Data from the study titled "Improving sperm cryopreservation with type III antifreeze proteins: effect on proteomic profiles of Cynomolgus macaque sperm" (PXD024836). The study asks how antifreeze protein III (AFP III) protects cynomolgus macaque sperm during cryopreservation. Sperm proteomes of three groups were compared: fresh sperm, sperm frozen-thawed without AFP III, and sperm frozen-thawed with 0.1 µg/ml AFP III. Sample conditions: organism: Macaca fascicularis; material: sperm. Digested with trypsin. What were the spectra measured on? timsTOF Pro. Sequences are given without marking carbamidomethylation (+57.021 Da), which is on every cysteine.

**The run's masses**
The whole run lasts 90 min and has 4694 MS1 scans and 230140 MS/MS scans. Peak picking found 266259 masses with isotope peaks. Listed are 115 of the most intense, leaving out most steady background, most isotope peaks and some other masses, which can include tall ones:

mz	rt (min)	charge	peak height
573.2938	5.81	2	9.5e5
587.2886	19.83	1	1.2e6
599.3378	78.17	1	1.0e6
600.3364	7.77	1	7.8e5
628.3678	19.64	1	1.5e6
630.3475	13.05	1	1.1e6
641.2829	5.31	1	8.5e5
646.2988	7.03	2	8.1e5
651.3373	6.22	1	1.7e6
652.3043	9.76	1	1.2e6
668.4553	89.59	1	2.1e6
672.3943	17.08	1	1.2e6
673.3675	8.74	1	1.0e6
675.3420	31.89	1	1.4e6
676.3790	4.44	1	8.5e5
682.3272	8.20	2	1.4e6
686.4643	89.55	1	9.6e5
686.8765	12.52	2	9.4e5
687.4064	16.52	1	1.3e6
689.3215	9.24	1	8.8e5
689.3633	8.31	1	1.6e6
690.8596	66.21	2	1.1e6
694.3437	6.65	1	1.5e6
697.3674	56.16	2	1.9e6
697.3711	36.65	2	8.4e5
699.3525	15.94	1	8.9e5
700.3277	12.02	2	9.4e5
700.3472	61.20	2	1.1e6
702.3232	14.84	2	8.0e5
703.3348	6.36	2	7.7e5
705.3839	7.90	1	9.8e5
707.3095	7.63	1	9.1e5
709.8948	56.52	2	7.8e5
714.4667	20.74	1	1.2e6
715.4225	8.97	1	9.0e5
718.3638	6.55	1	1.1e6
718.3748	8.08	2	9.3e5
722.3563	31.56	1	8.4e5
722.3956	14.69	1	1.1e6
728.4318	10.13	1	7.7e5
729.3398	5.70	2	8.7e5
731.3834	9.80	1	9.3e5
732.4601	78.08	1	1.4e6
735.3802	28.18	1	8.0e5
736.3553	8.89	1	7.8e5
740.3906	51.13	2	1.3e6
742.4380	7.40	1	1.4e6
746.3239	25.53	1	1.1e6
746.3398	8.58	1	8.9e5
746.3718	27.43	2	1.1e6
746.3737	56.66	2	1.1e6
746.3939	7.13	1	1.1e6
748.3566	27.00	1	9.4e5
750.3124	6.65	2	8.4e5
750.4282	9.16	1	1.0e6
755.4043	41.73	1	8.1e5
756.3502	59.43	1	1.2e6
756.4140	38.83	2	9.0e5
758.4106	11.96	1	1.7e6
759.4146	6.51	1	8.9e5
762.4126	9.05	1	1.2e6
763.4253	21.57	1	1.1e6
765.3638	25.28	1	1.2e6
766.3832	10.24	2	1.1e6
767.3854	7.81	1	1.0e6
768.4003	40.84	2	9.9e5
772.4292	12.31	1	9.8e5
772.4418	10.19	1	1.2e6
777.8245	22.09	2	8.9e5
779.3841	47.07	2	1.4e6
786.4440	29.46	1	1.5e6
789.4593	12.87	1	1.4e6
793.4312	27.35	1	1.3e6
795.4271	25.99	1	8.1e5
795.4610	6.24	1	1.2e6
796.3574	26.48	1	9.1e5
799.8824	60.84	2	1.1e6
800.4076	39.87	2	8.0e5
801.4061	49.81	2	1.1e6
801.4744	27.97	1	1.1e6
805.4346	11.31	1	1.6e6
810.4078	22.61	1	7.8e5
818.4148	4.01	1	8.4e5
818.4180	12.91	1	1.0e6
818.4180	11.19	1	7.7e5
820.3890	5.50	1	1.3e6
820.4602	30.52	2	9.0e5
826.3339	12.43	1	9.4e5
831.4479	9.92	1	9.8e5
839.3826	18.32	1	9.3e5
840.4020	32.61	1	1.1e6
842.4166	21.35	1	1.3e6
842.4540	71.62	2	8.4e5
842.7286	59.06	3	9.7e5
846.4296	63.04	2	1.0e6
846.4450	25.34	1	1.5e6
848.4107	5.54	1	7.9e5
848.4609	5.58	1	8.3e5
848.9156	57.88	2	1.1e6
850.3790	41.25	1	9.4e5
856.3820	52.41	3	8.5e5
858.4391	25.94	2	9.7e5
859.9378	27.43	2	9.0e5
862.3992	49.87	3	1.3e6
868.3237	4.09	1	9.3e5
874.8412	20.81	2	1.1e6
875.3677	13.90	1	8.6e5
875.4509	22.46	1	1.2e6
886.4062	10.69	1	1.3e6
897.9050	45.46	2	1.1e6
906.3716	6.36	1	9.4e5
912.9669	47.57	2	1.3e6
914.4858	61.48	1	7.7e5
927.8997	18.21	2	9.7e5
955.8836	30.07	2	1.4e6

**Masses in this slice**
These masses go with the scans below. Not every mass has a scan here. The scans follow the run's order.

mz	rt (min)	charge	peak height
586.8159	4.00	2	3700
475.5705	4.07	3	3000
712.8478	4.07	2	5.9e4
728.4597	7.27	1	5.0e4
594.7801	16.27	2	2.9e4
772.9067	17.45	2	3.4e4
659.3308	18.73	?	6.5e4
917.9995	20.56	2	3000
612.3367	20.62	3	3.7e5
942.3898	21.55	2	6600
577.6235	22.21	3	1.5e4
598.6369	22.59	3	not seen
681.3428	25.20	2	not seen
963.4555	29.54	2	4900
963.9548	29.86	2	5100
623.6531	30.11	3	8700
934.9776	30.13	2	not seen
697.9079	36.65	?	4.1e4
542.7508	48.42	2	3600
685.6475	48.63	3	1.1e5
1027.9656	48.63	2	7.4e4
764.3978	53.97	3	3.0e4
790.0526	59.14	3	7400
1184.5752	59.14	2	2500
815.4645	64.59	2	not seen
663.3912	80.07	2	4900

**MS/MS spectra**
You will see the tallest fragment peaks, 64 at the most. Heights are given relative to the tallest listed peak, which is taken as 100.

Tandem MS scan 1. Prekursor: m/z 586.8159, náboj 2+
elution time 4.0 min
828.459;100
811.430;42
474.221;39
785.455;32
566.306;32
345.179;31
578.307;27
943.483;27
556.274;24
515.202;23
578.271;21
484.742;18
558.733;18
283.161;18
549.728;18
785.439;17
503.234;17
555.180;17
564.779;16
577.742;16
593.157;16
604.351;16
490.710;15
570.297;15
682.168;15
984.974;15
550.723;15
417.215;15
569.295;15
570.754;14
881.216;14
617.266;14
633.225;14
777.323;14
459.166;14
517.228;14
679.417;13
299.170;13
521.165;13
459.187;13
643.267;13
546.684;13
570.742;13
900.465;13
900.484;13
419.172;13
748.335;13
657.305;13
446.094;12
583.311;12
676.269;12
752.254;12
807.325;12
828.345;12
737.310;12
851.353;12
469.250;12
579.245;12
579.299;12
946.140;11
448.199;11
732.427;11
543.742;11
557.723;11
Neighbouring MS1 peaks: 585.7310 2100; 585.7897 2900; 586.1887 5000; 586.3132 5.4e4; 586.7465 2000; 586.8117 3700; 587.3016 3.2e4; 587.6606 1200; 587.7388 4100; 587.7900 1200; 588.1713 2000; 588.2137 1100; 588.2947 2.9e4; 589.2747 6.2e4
Assignments: none
Peptide candidates: not identified

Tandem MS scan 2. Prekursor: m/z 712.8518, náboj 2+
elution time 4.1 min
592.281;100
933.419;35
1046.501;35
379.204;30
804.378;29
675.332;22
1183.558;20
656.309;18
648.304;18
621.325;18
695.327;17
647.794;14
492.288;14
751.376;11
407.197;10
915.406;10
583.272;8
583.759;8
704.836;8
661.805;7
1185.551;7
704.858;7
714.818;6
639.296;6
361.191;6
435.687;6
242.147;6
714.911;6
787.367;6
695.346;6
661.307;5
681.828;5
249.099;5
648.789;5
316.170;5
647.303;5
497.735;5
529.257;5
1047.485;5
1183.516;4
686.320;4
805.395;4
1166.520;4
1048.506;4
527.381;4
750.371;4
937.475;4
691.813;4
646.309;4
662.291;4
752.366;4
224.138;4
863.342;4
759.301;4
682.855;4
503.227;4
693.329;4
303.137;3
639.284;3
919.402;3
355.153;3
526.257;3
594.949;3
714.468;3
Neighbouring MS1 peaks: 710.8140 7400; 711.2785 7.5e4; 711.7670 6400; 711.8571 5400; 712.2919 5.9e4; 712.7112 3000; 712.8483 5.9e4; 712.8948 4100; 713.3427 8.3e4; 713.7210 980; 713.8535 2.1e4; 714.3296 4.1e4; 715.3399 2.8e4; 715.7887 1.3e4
Assignments:
224.14 b2-H2O
242.15 b2
361.19 b3-H2O
379.20 b3
492.29 b4
583.27 y9-H2O++
592.28 y9++
621.33 b5
647.30 y10-H2O++
647.79 y10-NH3++
656.31 y10++
675.33 y5
750.37 b6
804.38 y6
915.41 y7-H2O
933.42 y7
1046.50 y8
1166.52 y9-NH3
1183.56 y9
Peptide candidates:
  LQHLEEENKER (prob. 0.99)

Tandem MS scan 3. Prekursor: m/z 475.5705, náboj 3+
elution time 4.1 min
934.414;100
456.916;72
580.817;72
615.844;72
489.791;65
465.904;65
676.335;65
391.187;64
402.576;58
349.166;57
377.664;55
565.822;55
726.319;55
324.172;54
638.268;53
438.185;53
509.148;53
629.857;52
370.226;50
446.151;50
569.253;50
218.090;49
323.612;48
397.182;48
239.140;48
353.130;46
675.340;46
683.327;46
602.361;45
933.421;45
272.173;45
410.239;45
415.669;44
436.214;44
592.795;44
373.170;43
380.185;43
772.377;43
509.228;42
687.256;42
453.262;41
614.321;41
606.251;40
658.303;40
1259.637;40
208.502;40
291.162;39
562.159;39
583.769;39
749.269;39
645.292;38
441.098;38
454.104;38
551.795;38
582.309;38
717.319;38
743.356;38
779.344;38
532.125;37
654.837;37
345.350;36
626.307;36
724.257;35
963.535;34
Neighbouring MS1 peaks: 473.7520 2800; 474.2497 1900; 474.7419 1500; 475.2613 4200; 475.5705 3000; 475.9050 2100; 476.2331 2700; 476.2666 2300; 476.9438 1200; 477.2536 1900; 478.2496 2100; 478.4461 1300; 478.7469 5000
Assignments:
583.77 y9-NH3++
658.30 y5-NH3
675.34 y5
933.42 y7
Peptide candidates:
  LQHLEEENKER (prob. 0.60)

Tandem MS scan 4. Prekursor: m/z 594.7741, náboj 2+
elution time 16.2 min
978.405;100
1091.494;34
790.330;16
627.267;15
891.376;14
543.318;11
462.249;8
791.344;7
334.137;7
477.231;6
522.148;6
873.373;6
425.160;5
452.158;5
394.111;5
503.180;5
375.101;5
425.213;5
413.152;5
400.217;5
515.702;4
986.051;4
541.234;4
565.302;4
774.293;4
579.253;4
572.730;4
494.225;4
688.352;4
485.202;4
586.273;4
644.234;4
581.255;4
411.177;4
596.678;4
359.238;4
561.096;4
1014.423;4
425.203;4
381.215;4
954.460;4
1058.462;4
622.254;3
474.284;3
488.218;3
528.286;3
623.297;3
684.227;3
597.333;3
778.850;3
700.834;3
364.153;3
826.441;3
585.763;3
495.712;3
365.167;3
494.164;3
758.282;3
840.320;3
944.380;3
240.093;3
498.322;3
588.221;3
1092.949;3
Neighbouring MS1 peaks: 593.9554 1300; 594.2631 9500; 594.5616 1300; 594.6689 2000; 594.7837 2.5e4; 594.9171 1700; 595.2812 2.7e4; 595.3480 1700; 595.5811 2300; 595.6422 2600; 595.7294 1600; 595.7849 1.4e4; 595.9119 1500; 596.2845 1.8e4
Assignments:
381.22 b4-H2O
425.21 y3
585.76 precursor-H2O++
627.27 y5
790.33 y6
873.37 y7-H2O
891.38 y7
978.41 y8
1014.42 b9
1091.49 y9
Peptide candidates:
  PISTYSDSYR (prob. 0.99)

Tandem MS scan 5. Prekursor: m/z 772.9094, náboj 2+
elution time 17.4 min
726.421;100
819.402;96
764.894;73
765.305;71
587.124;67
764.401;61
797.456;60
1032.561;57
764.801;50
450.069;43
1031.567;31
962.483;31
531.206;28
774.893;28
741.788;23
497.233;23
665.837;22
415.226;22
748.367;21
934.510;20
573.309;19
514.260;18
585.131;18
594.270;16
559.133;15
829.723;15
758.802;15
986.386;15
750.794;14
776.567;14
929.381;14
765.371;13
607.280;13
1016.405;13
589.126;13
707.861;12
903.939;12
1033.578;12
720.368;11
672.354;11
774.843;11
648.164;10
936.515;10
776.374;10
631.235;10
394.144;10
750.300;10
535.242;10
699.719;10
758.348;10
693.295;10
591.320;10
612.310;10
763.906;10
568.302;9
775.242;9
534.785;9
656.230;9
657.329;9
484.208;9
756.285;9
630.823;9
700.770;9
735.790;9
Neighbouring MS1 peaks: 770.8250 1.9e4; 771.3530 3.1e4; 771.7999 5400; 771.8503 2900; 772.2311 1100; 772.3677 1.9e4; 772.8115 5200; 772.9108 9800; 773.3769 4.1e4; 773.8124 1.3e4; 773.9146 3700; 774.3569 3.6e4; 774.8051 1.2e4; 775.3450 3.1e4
Assignments:
497.23 b5-NH3
514.26 b5
573.31 y10++
657.33 y12-NH3++
665.84 y12++
707.86 y13-NH3++
720.37 a7
726.42 y6
748.37 b7
763.91 precursor-H2O++
764.40 precursor-NH3++
797.46 y7
819.40 b8
934.51 y8
1031.57 y9
Peptide candidates:
  LTANNPHAPQNIVR (prob. 0.85)

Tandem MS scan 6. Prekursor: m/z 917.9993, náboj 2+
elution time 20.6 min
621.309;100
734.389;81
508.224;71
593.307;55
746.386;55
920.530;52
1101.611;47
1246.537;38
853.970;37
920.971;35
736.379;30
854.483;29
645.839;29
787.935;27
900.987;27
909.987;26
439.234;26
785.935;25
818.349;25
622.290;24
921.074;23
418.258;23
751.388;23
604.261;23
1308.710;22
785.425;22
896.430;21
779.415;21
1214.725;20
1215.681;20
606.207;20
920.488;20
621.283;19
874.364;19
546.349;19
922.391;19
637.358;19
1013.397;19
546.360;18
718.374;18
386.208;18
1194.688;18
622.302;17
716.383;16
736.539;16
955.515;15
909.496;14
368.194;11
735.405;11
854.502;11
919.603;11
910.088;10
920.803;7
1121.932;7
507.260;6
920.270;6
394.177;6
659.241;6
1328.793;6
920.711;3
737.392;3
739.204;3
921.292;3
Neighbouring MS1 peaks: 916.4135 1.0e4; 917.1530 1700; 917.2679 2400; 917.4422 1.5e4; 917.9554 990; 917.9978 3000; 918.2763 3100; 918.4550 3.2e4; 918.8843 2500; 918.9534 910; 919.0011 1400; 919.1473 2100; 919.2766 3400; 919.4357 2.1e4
Assignments:
394.18 b4
418.26 y4
508.22 b5
546.36 y5
593.31 a6
621.31 b6
716.38 b7-H2O
734.39 b7
736.38 b16-NH3++
785.43 b17-H2O++
785.94 b17-NH3++
853.97 y17++
909.50 precursor-NH3++
1101.61 y12
1214.73 y13
Peptide candidates:
  GAHQNIIPASTGAAKAVTK (prob. 0.90)

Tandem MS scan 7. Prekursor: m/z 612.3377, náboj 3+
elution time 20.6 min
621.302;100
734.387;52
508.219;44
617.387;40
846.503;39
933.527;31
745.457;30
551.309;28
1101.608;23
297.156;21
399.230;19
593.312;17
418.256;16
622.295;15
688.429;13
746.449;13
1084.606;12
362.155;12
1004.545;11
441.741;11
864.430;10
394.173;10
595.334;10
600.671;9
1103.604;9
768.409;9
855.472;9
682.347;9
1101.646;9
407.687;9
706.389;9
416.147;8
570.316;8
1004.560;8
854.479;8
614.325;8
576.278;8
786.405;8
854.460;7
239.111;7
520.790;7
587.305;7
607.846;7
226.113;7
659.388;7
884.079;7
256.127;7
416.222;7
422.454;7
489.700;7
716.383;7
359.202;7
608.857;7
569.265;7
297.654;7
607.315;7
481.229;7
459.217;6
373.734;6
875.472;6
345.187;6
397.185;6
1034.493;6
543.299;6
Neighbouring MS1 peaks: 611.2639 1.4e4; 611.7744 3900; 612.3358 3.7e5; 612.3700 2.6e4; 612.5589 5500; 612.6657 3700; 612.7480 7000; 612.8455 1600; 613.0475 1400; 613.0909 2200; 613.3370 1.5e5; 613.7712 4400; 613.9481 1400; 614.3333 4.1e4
Same neutral mass as scan 6, in a different charge state and at about the same time. The peaks in common include scan 6's b4, b5, b6, b7, y4 and y12.
Assignments:
256.13 internal PAS
394.17 b4
416.22 b8++
418.26 y4
508.22 b5
551.31 y12++
593.31 a6
607.85 y13++
617.39 y6
621.30 b6
688.43 y7
706.39 a7
716.38 b7-H2O
734.39 b7
745.46 y8
846.50 y9
933.53 y10
1004.56 y11
1084.61 y12-NH3
1101.61 y12
Peptide candidates:
  GAHQNIIPASTGAAKAVTK (prob. 0.99)

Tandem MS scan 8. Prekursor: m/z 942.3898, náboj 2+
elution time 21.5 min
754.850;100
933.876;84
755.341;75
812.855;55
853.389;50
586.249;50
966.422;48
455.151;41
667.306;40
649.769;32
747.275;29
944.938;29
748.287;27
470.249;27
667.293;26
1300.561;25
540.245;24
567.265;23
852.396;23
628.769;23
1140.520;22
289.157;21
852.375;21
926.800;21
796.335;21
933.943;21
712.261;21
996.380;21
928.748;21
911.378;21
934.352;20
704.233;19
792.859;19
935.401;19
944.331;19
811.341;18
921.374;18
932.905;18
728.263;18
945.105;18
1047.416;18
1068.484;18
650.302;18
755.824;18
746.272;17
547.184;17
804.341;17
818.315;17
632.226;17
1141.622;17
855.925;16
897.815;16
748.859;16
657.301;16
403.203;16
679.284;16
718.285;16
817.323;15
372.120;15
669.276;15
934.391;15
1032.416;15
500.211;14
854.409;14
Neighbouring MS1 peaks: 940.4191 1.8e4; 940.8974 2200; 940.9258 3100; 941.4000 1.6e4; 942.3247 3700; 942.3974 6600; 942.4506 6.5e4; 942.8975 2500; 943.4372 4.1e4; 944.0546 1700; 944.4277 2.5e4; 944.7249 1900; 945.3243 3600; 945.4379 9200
Assignments:
289.16 y2
403.20 y3
455.15 b4-H2O
586.25 b5
649.77 y11++
650.30 y5-NH3
657.30 internal PICATN
667.31 y5
718.29 a6
728.26 b6-H2O
746.27 b6
754.85 y13++
817.32 b7
852.40 y7
933.88 precursor-NH3++
966.42 y8
1032.42 b9
Peptide candidates:
  EMDPICATNGQTYNNR (prob. 0.99)

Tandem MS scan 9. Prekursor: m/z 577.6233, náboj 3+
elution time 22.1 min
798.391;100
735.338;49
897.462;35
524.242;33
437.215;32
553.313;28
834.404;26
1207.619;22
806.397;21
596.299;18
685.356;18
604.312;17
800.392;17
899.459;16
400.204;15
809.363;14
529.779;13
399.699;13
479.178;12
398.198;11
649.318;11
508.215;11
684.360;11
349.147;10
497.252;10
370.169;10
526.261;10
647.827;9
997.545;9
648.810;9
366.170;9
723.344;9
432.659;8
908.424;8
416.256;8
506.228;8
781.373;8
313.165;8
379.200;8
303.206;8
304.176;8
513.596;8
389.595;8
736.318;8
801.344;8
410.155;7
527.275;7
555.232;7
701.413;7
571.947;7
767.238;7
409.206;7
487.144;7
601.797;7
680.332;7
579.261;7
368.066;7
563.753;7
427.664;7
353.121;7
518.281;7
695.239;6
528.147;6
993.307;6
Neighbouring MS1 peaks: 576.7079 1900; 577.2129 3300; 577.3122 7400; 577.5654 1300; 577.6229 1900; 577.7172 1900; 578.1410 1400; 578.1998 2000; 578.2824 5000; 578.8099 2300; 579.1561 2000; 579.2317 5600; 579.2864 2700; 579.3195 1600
Assignments:
349.15 b4-NH3
366.17 b4
370.17 internal PNAS
398.20 internal SPNV
399.70 y6++
416.26 y3
437.22 b5
506.23 b6-H2O
524.24 b6
526.26 y14+++
553.31 y4
571.95 precursor-NH3+++
604.31 y10++
647.83 y11++
649.32 b13-H2O++
684.36 y5
735.34 b8
781.37 y6-NH3
798.39 y6
834.40 b9
897.46 y7
1207.62 y10
Peptide candidates:
  PGPNASPNVVNMHLQR (prob. 0.99)

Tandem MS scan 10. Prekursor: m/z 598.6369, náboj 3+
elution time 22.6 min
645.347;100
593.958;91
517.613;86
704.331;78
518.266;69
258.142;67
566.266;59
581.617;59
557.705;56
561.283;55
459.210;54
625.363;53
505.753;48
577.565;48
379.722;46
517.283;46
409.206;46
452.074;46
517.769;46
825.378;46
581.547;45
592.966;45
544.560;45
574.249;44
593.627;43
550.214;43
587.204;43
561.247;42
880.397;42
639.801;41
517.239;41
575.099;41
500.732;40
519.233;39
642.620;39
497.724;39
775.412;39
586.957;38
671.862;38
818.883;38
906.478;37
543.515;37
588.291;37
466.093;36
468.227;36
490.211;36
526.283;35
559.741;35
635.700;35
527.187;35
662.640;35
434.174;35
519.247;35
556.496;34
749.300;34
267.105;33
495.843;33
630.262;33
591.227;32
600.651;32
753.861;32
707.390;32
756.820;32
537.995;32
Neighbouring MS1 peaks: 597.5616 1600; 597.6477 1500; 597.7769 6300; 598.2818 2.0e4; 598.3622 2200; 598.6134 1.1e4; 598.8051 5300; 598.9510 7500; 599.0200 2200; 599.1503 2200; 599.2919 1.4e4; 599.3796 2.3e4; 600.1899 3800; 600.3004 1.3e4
Assignments:
258.14 y2-NH3
379.72 y6++
459.21 b8-H2O++
468.23 b8++
517.28 y13+++
517.61 y13+++ M+1
566.27 b10-H2O++
592.97 precursor-NH3+++
639.80 b11++
645.35 y5
775.41 y13++
Peptide candidates:
  DEHARPQTTLEQLQK (prob. 0.50)

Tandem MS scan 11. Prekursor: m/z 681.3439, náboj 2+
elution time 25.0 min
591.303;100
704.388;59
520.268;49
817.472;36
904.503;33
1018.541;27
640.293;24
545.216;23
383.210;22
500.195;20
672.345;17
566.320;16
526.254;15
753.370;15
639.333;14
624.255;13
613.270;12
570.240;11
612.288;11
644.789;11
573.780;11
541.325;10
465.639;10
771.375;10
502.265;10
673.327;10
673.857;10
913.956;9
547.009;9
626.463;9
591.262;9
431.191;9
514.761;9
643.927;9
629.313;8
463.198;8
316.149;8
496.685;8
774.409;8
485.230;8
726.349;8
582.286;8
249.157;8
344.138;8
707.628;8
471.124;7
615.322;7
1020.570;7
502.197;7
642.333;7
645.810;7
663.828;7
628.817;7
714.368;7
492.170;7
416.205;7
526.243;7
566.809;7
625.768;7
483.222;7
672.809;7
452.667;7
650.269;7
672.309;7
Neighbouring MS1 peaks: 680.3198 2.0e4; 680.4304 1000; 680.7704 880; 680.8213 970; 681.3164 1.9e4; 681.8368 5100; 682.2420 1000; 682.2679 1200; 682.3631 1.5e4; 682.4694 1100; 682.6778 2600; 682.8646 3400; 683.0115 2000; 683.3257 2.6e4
Assignments:
316.15 a3
344.14 b3
383.21 y3
520.27 y4
545.22 b5
566.32 y10++
591.30 y5
615.32 y11-NH3++
640.29 b6-H2O
672.35 precursor-H2O++
704.39 y6
753.37 b7-H2O
771.38 b7
817.47 y7
904.50 y8
1018.54 y9
Peptide candidates:
  DDLNSLIAHAHR (prob. 0.99)

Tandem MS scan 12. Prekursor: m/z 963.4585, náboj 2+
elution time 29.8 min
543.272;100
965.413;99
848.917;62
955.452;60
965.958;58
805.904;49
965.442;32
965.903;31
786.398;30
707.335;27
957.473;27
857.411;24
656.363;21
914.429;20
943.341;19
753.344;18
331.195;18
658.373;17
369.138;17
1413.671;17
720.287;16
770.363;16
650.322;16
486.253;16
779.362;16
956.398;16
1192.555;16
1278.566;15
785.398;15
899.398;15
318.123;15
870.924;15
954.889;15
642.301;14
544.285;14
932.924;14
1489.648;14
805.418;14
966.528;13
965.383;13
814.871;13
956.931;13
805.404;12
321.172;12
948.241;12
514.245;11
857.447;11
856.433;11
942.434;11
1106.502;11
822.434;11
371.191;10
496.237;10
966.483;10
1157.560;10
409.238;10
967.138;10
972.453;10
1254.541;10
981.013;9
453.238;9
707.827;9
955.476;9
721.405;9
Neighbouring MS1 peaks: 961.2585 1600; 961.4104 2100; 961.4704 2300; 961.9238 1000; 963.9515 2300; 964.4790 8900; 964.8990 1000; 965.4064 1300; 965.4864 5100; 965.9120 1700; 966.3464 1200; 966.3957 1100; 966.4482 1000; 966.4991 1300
Assignments:
318.12 b3
331.20 y3
486.25 a5
496.24 b5-H2O
514.25 b5
543.27 y5
642.30 b6
656.36 y6
753.34 b7-NH3
770.36 b7
899.40 b8
Peptide candidates:
  TESPVQQEATAQIPDSPK (prob. 0.90)

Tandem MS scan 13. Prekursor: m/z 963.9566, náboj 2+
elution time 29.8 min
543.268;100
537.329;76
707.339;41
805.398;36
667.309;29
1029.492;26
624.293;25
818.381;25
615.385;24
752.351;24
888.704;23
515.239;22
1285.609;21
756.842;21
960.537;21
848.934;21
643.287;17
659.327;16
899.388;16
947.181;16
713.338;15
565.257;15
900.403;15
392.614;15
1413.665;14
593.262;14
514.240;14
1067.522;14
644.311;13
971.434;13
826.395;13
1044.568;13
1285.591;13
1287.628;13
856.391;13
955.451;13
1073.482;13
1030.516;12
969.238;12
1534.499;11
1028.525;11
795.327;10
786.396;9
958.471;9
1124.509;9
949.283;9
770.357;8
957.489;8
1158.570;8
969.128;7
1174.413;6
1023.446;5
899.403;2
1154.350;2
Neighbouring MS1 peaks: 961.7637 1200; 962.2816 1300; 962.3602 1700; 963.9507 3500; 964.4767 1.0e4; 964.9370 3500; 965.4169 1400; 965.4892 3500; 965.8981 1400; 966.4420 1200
Relative to scan 12, this peptide measures about 1.00 Da heavier. Recurring here: that scan's b5, b7, b8 and y5.
Assignments:
514.24 b5
543.27 y5
624.29 b6-H2O
707.34 y13++
752.35 b7-H2O
770.36 b7
805.40 y15++
899.40 b8
955.45 precursor-NH3++
957.49 y9
1028.53 y10
1124.51 b11-H2O
1285.61 y12
1413.67 y13
Peptide candidates:
  TESPVQQEATAQ(+0.98)IPDSPK (prob. 0.85)

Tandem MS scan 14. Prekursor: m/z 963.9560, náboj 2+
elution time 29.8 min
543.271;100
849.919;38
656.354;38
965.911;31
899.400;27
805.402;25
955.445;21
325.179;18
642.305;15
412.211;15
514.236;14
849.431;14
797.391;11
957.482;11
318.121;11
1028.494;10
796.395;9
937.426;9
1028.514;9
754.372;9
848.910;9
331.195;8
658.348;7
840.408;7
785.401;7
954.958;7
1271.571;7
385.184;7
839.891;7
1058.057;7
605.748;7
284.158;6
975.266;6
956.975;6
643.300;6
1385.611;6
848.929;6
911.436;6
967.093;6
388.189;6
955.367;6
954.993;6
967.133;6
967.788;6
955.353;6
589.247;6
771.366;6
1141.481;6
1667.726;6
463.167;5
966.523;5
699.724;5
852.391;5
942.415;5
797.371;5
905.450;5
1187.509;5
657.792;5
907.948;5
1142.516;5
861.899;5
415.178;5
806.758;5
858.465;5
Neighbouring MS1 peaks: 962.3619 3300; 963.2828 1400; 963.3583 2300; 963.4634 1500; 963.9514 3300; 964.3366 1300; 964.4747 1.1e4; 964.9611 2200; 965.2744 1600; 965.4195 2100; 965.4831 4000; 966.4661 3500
The same precursor as scan 13 and at about the same time. Shared peaks include that scan's b8, y5, y9, y10 and y15++.
Assignments:
284.16 internal SPV
318.12 b3
331.20 y3
415.18 b4
543.27 y5
642.31 b6
656.35 y6
785.40 y7
796.40 y15-H2O++
805.40 y15++
840.41 y16-NH3++
848.93 y16++
899.40 b8
954.96 precursor-H2O++
955.45 precursor-NH3++
957.48 y9
1028.51 y10
1142.52 b11
1271.57 b12
Peptide candidates:
  TESPVQQEATAQ(+0.98)IPDSPK (prob. 0.99)

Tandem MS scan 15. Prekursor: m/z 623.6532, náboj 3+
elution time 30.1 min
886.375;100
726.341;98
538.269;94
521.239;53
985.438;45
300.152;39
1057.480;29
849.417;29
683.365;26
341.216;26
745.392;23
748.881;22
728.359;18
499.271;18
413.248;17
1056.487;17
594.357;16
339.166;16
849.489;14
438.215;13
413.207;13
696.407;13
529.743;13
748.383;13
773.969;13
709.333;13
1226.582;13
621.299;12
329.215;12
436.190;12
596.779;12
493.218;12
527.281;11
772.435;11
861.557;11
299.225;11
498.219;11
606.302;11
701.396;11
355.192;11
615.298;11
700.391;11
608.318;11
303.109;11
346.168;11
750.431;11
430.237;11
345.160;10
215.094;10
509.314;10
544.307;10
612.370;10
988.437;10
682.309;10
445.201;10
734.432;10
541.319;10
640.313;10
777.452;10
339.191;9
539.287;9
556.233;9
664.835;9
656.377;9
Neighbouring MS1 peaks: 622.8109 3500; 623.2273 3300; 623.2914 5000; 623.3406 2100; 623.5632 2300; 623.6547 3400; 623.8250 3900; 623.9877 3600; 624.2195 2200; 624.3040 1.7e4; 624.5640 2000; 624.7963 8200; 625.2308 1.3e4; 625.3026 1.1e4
Assignments:
341.22 internal VGLA
413.21 b4-H2O
493.22 y8++
521.24 y4-NH3
527.28 b5-NH3
538.27 y4
544.31 b5
621.30 y5-H2O
683.37 b7-NH3
700.39 b7
709.33 y6-NH3
726.34 y6
748.38 y14++
748.88 y14++ M+1
849.42 y16++
886.38 y7
985.44 y8
1056.49 y9
1226.58 y11
Peptide candidates:
  K(+43.01)TTGLVGLAVCSTPHER (prob. 0.85)

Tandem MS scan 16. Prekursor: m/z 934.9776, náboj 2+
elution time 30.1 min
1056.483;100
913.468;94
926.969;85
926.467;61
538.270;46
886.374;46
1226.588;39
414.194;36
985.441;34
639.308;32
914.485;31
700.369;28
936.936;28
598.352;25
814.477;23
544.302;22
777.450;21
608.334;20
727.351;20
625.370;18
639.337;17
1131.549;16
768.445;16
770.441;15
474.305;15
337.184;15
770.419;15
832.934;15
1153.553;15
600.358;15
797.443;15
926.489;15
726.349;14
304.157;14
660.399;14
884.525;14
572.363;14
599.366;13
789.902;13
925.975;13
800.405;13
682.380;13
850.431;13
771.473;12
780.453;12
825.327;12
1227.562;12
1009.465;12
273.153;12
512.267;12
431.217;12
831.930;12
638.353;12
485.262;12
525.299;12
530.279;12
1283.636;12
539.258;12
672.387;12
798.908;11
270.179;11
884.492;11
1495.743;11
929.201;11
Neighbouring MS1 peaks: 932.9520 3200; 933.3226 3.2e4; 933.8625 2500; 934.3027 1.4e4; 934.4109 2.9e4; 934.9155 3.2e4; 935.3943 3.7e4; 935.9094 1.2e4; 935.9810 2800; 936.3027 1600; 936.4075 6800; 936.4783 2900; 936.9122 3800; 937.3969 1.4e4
The same neutral mass as scan 15, in a different charge state and at about the same time. Recurring here: scan 15's b5, y4, y6, y7, y8, y9 and y11.
Assignments:
270.18 internal GLV
273.15 b2
304.16 y2
414.19 b4-NH3
431.22 b4
538.27 y4
544.30 b5
625.37 b6-H2O
639.31 y5
682.38 b7-H2O
726.35 y6
789.90 y15-H2O++
798.91 y15++
884.53 b9
886.37 y7
925.98 precursor-H2O++
926.47 precursor-NH3++
926.97 precursor-NH3++ M+1
985.44 y8
1056.48 y9
1226.59 y11
1495.74 y14
Peptide candidates:
  K(+43.01)TTGLVGLAVCSTPHER (prob. 0.90)

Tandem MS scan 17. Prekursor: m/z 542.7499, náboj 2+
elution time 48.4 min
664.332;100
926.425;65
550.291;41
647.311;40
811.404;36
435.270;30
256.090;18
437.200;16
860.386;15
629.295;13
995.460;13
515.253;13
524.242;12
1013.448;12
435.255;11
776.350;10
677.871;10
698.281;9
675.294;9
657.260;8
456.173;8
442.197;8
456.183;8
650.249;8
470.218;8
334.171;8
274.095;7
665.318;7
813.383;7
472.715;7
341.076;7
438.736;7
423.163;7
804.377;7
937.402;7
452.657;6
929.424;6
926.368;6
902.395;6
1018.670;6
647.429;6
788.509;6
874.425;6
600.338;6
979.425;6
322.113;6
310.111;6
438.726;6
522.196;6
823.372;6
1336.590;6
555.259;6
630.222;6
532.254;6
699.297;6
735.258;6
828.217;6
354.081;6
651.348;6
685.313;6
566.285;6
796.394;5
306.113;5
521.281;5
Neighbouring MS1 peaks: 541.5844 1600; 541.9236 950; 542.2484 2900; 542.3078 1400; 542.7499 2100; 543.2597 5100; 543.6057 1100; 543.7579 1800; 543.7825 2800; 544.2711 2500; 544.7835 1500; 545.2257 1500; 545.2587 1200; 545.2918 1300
Assignments:
256.09 b3-H2O
435.27 y3
550.29 y4
647.31 y5-NH3
650.25 b6
664.33 y5
811.40 y6
926.43 y7
995.46 y8-H2O
1013.45 y8
Peptide candidates:
  ASDFNDFIR (prob. 0.99)

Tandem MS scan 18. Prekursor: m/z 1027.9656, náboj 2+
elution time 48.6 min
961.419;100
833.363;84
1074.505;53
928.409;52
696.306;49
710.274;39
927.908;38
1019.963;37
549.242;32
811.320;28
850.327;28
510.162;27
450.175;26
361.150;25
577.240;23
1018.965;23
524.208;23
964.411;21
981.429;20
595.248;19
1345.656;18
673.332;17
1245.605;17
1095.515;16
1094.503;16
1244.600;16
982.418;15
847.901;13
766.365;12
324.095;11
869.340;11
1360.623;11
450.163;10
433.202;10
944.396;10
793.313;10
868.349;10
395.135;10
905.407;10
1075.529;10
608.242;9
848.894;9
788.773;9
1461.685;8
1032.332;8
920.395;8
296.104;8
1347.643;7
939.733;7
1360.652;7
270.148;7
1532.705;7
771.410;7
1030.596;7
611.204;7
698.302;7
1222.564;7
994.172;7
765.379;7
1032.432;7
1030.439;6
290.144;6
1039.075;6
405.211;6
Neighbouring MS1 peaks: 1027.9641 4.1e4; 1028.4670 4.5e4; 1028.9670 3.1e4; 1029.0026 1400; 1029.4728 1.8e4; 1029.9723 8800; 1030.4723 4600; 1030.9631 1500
Assignments:
290.14 y2
296.10 internal CY-CO
324.10 internal CY
361.15 b3
395.14 internal CYA
450.18 y3
510.16 internal CYAD
524.21 b4
549.24 y4
577.24 b5-H2O
595.25 b5
673.33 y12++
696.31 y5
710.27 b6
766.37 y14++
793.31 b7-H2O
811.32 b7
833.36 y6
847.90 y15++
850.33 b8-H2O
868.35 b8
927.91 y16++
928.41 y16++ M+1
944.40 y8-NH3
961.42 y8
981.43 b9
1018.97 precursor-H2O++
1074.51 y9
1094.50 b10
1095.52 b10 M+1
1222.56 b12
1244.60 y11
1245.61 y11 M+1
1345.66 y12
Peptide candidates:
  SICYADTGLLGAHFVCDR (prob. 0.99)

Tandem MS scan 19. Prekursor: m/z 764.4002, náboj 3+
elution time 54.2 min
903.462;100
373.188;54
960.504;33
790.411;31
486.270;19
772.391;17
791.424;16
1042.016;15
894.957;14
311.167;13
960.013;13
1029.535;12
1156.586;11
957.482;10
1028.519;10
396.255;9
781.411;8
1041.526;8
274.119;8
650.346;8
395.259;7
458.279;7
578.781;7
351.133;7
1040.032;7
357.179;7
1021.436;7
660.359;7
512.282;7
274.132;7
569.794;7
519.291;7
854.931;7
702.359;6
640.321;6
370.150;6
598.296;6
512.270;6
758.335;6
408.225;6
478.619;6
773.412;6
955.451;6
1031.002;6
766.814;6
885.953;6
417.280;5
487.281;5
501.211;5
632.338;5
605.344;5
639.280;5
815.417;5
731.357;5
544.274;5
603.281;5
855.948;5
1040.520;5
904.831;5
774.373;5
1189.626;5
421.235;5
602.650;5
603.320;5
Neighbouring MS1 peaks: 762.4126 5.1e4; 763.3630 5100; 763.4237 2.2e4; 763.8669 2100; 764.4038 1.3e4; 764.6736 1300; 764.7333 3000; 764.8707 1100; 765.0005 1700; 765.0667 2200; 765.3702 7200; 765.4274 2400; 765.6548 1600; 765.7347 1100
Assignments:
274.12 internal IC
311.17 internal PVN
373.19 b3
486.27 b4
512.28 y4
569.79 y11-H2O++
650.35 internal PEPVNL
781.41 y15-H2O++
790.41 y15++
791.42 b7-H2O
854.93 y16++
894.96 y17-NH3++
903.46 y17++
957.48 y9
960.01 y18++
1028.52 y10
1031.00 y19-H2O++
1040.03 y19++
1156.59 y11
Peptide candidates:
  VICLPEPVNLQASVTASHDLK (prob. 0.90)

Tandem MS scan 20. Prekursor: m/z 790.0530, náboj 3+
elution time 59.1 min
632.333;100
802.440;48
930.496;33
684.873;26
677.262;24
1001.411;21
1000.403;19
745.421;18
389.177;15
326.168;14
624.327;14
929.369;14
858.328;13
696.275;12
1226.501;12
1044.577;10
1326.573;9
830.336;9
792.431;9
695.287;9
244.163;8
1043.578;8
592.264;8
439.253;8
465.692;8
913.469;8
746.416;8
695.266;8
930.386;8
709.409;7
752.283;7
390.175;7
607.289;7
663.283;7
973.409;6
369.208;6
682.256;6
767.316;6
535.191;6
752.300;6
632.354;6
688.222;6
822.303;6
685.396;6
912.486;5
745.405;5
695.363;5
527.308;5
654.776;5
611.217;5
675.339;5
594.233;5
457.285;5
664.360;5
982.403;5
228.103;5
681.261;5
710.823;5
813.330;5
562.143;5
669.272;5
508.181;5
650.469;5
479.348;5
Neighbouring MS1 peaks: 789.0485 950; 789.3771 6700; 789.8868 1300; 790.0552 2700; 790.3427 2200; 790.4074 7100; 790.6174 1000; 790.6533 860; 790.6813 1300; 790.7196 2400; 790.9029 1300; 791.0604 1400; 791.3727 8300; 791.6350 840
Assignments:
244.16 y2
326.17 internal PEV
389.18 internal PYQ
439.25 internal PEVL
535.19 b5-H2O
624.33 internal PEVLQG
632.33 y5
677.26 b7-H2O
684.87 y12++
695.27 b7
745.42 y6
802.44 y7
830.34 a8
858.33 b8
913.47 y8-NH3
929.37 b9
930.50 y8
982.40 b10-H2O
1000.40 b10
1001.41 b10 M+1
1043.58 y9
1044.58 y9 M+1
1226.50 b12
Peptide candidates:
  TFCGSAAYAAPEVLQGIPYQPK (prob. 0.99)

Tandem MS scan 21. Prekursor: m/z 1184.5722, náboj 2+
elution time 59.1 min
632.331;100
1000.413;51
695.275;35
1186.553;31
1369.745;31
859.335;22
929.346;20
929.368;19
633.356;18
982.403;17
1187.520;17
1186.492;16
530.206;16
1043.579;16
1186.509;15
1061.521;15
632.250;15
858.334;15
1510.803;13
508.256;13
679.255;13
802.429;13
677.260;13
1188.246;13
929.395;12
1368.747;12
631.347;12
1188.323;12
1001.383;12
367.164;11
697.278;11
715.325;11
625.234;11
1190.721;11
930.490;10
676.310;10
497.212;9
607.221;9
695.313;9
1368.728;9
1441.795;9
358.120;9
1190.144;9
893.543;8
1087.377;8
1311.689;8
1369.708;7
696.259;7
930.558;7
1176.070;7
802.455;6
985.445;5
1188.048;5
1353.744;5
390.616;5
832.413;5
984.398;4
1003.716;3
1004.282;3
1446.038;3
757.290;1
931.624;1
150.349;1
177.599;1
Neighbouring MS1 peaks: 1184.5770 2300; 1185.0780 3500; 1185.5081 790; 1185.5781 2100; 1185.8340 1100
The same neutral mass as scan 20, at another charge and at about the same time. The peaks in common include scan 20's b7, b8, b10, y5, y7, y8 and y9.
Assignments:
632.33 y5
677.26 b7-H2O
695.28 b7
802.46 y7
858.33 b8
929.40 b9
930.49 y8
982.40 b10-H2O
1000.41 b10
1043.58 y9
1176.07 precursor-NH3++
1368.75 y12
1510.80 y14
Peptide candidates:
  TFCGSAAYAAPEVLQGIPYQPK (prob. 0.90)

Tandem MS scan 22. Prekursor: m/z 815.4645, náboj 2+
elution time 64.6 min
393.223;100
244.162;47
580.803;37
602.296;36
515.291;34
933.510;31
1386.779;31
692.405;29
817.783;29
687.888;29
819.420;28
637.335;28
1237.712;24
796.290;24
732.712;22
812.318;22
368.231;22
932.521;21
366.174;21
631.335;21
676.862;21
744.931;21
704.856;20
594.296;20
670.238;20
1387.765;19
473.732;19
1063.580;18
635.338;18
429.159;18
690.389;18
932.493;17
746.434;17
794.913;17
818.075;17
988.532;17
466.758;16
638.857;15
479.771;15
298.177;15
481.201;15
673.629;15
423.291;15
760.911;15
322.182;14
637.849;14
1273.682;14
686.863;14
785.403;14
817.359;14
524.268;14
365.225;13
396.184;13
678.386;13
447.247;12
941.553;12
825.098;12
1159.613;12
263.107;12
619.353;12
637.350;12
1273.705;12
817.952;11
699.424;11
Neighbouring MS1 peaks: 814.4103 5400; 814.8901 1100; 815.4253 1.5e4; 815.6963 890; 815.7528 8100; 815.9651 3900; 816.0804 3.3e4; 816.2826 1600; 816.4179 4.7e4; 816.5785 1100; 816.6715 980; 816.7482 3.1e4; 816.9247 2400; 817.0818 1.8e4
Assignments:
244.16 y2
365.23 a4
393.22 b4
466.76 b9++
515.29 b10++
580.80 b11++
619.35 y11++
637.35 b12++
637.85 b12++ M+1
687.89 y12++
690.39 b7
819.42 b8
932.52 b9
1237.71 y11
1273.71 b12
1386.78 b13
Peptide candidates:
  AAIHPSLEIPMLIPK (prob. 0.99)

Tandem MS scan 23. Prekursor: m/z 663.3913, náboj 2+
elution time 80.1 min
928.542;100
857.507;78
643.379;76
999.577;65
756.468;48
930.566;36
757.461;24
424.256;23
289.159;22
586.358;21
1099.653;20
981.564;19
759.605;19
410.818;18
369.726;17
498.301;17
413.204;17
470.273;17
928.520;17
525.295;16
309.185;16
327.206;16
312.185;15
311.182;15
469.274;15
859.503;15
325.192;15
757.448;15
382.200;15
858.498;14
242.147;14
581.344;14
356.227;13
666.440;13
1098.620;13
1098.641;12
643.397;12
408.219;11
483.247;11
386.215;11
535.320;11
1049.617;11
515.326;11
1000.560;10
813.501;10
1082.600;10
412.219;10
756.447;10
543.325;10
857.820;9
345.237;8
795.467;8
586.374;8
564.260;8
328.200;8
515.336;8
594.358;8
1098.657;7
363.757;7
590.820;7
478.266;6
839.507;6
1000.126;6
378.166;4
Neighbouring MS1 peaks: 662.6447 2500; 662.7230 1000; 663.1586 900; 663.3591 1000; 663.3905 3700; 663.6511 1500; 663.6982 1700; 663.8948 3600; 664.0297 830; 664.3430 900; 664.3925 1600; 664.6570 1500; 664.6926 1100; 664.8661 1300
Assignments:
242.15 internal VAA
289.16 y2
309.19 b3-H2O
327.21 b3
469.27 b5
498.30 y4-NH3
515.33 y4
586.37 y5
643.40 y6
756.47 y7
839.51 y8-H2O
857.51 y8
928.54 y9
981.56 y10-H2O
999.58 y10
1098.66 y11
Peptide candidates:
  NLVAATLGAILNR (prob. 0.99)

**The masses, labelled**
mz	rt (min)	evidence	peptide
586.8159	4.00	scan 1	not assigned
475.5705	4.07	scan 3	LQHLEEENKER (uncertain)
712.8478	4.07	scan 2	LQHLEEENKER
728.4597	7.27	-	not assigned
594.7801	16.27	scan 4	PISTYSDSYR
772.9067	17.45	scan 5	LTANNPHAPQNIVR
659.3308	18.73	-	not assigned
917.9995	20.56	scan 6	GAHQNIIPASTGAAKAVTK
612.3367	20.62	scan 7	GAHQNIIPASTGAAKAVTK
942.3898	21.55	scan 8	EMDPICATNGQTYNNR
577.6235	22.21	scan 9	PGPNASPNVVNMHLQR
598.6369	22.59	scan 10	DEHARPQTTLEQLQK (uncertain)
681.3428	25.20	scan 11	DDLNSLIAHAHR
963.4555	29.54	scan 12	TESPVQQEATAQIPDSPK
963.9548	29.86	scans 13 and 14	TESPVQQEATAQ(+0.98)IPDSPK
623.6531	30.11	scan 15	K(+43.01)TTGLVGLAVCSTPHER
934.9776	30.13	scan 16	K(+43.01)TTGLVGLAVCSTPHER
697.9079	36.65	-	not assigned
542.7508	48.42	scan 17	ASDFNDFIR
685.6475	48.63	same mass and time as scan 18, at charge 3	SICYADTGLLGAHFVCDR
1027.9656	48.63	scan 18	SICYADTGLLGAHFVCDR
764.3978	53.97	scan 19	VICLPEPVNLQASVTASHDLK
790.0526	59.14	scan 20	TFCGSAAYAAPEVLQGIPYQPK
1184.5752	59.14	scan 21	TFCGSAAYAAPEVLQGIPYQPK
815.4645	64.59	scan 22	AAIHPSLEIPMLIPK
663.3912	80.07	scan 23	NLVAATLGAILNR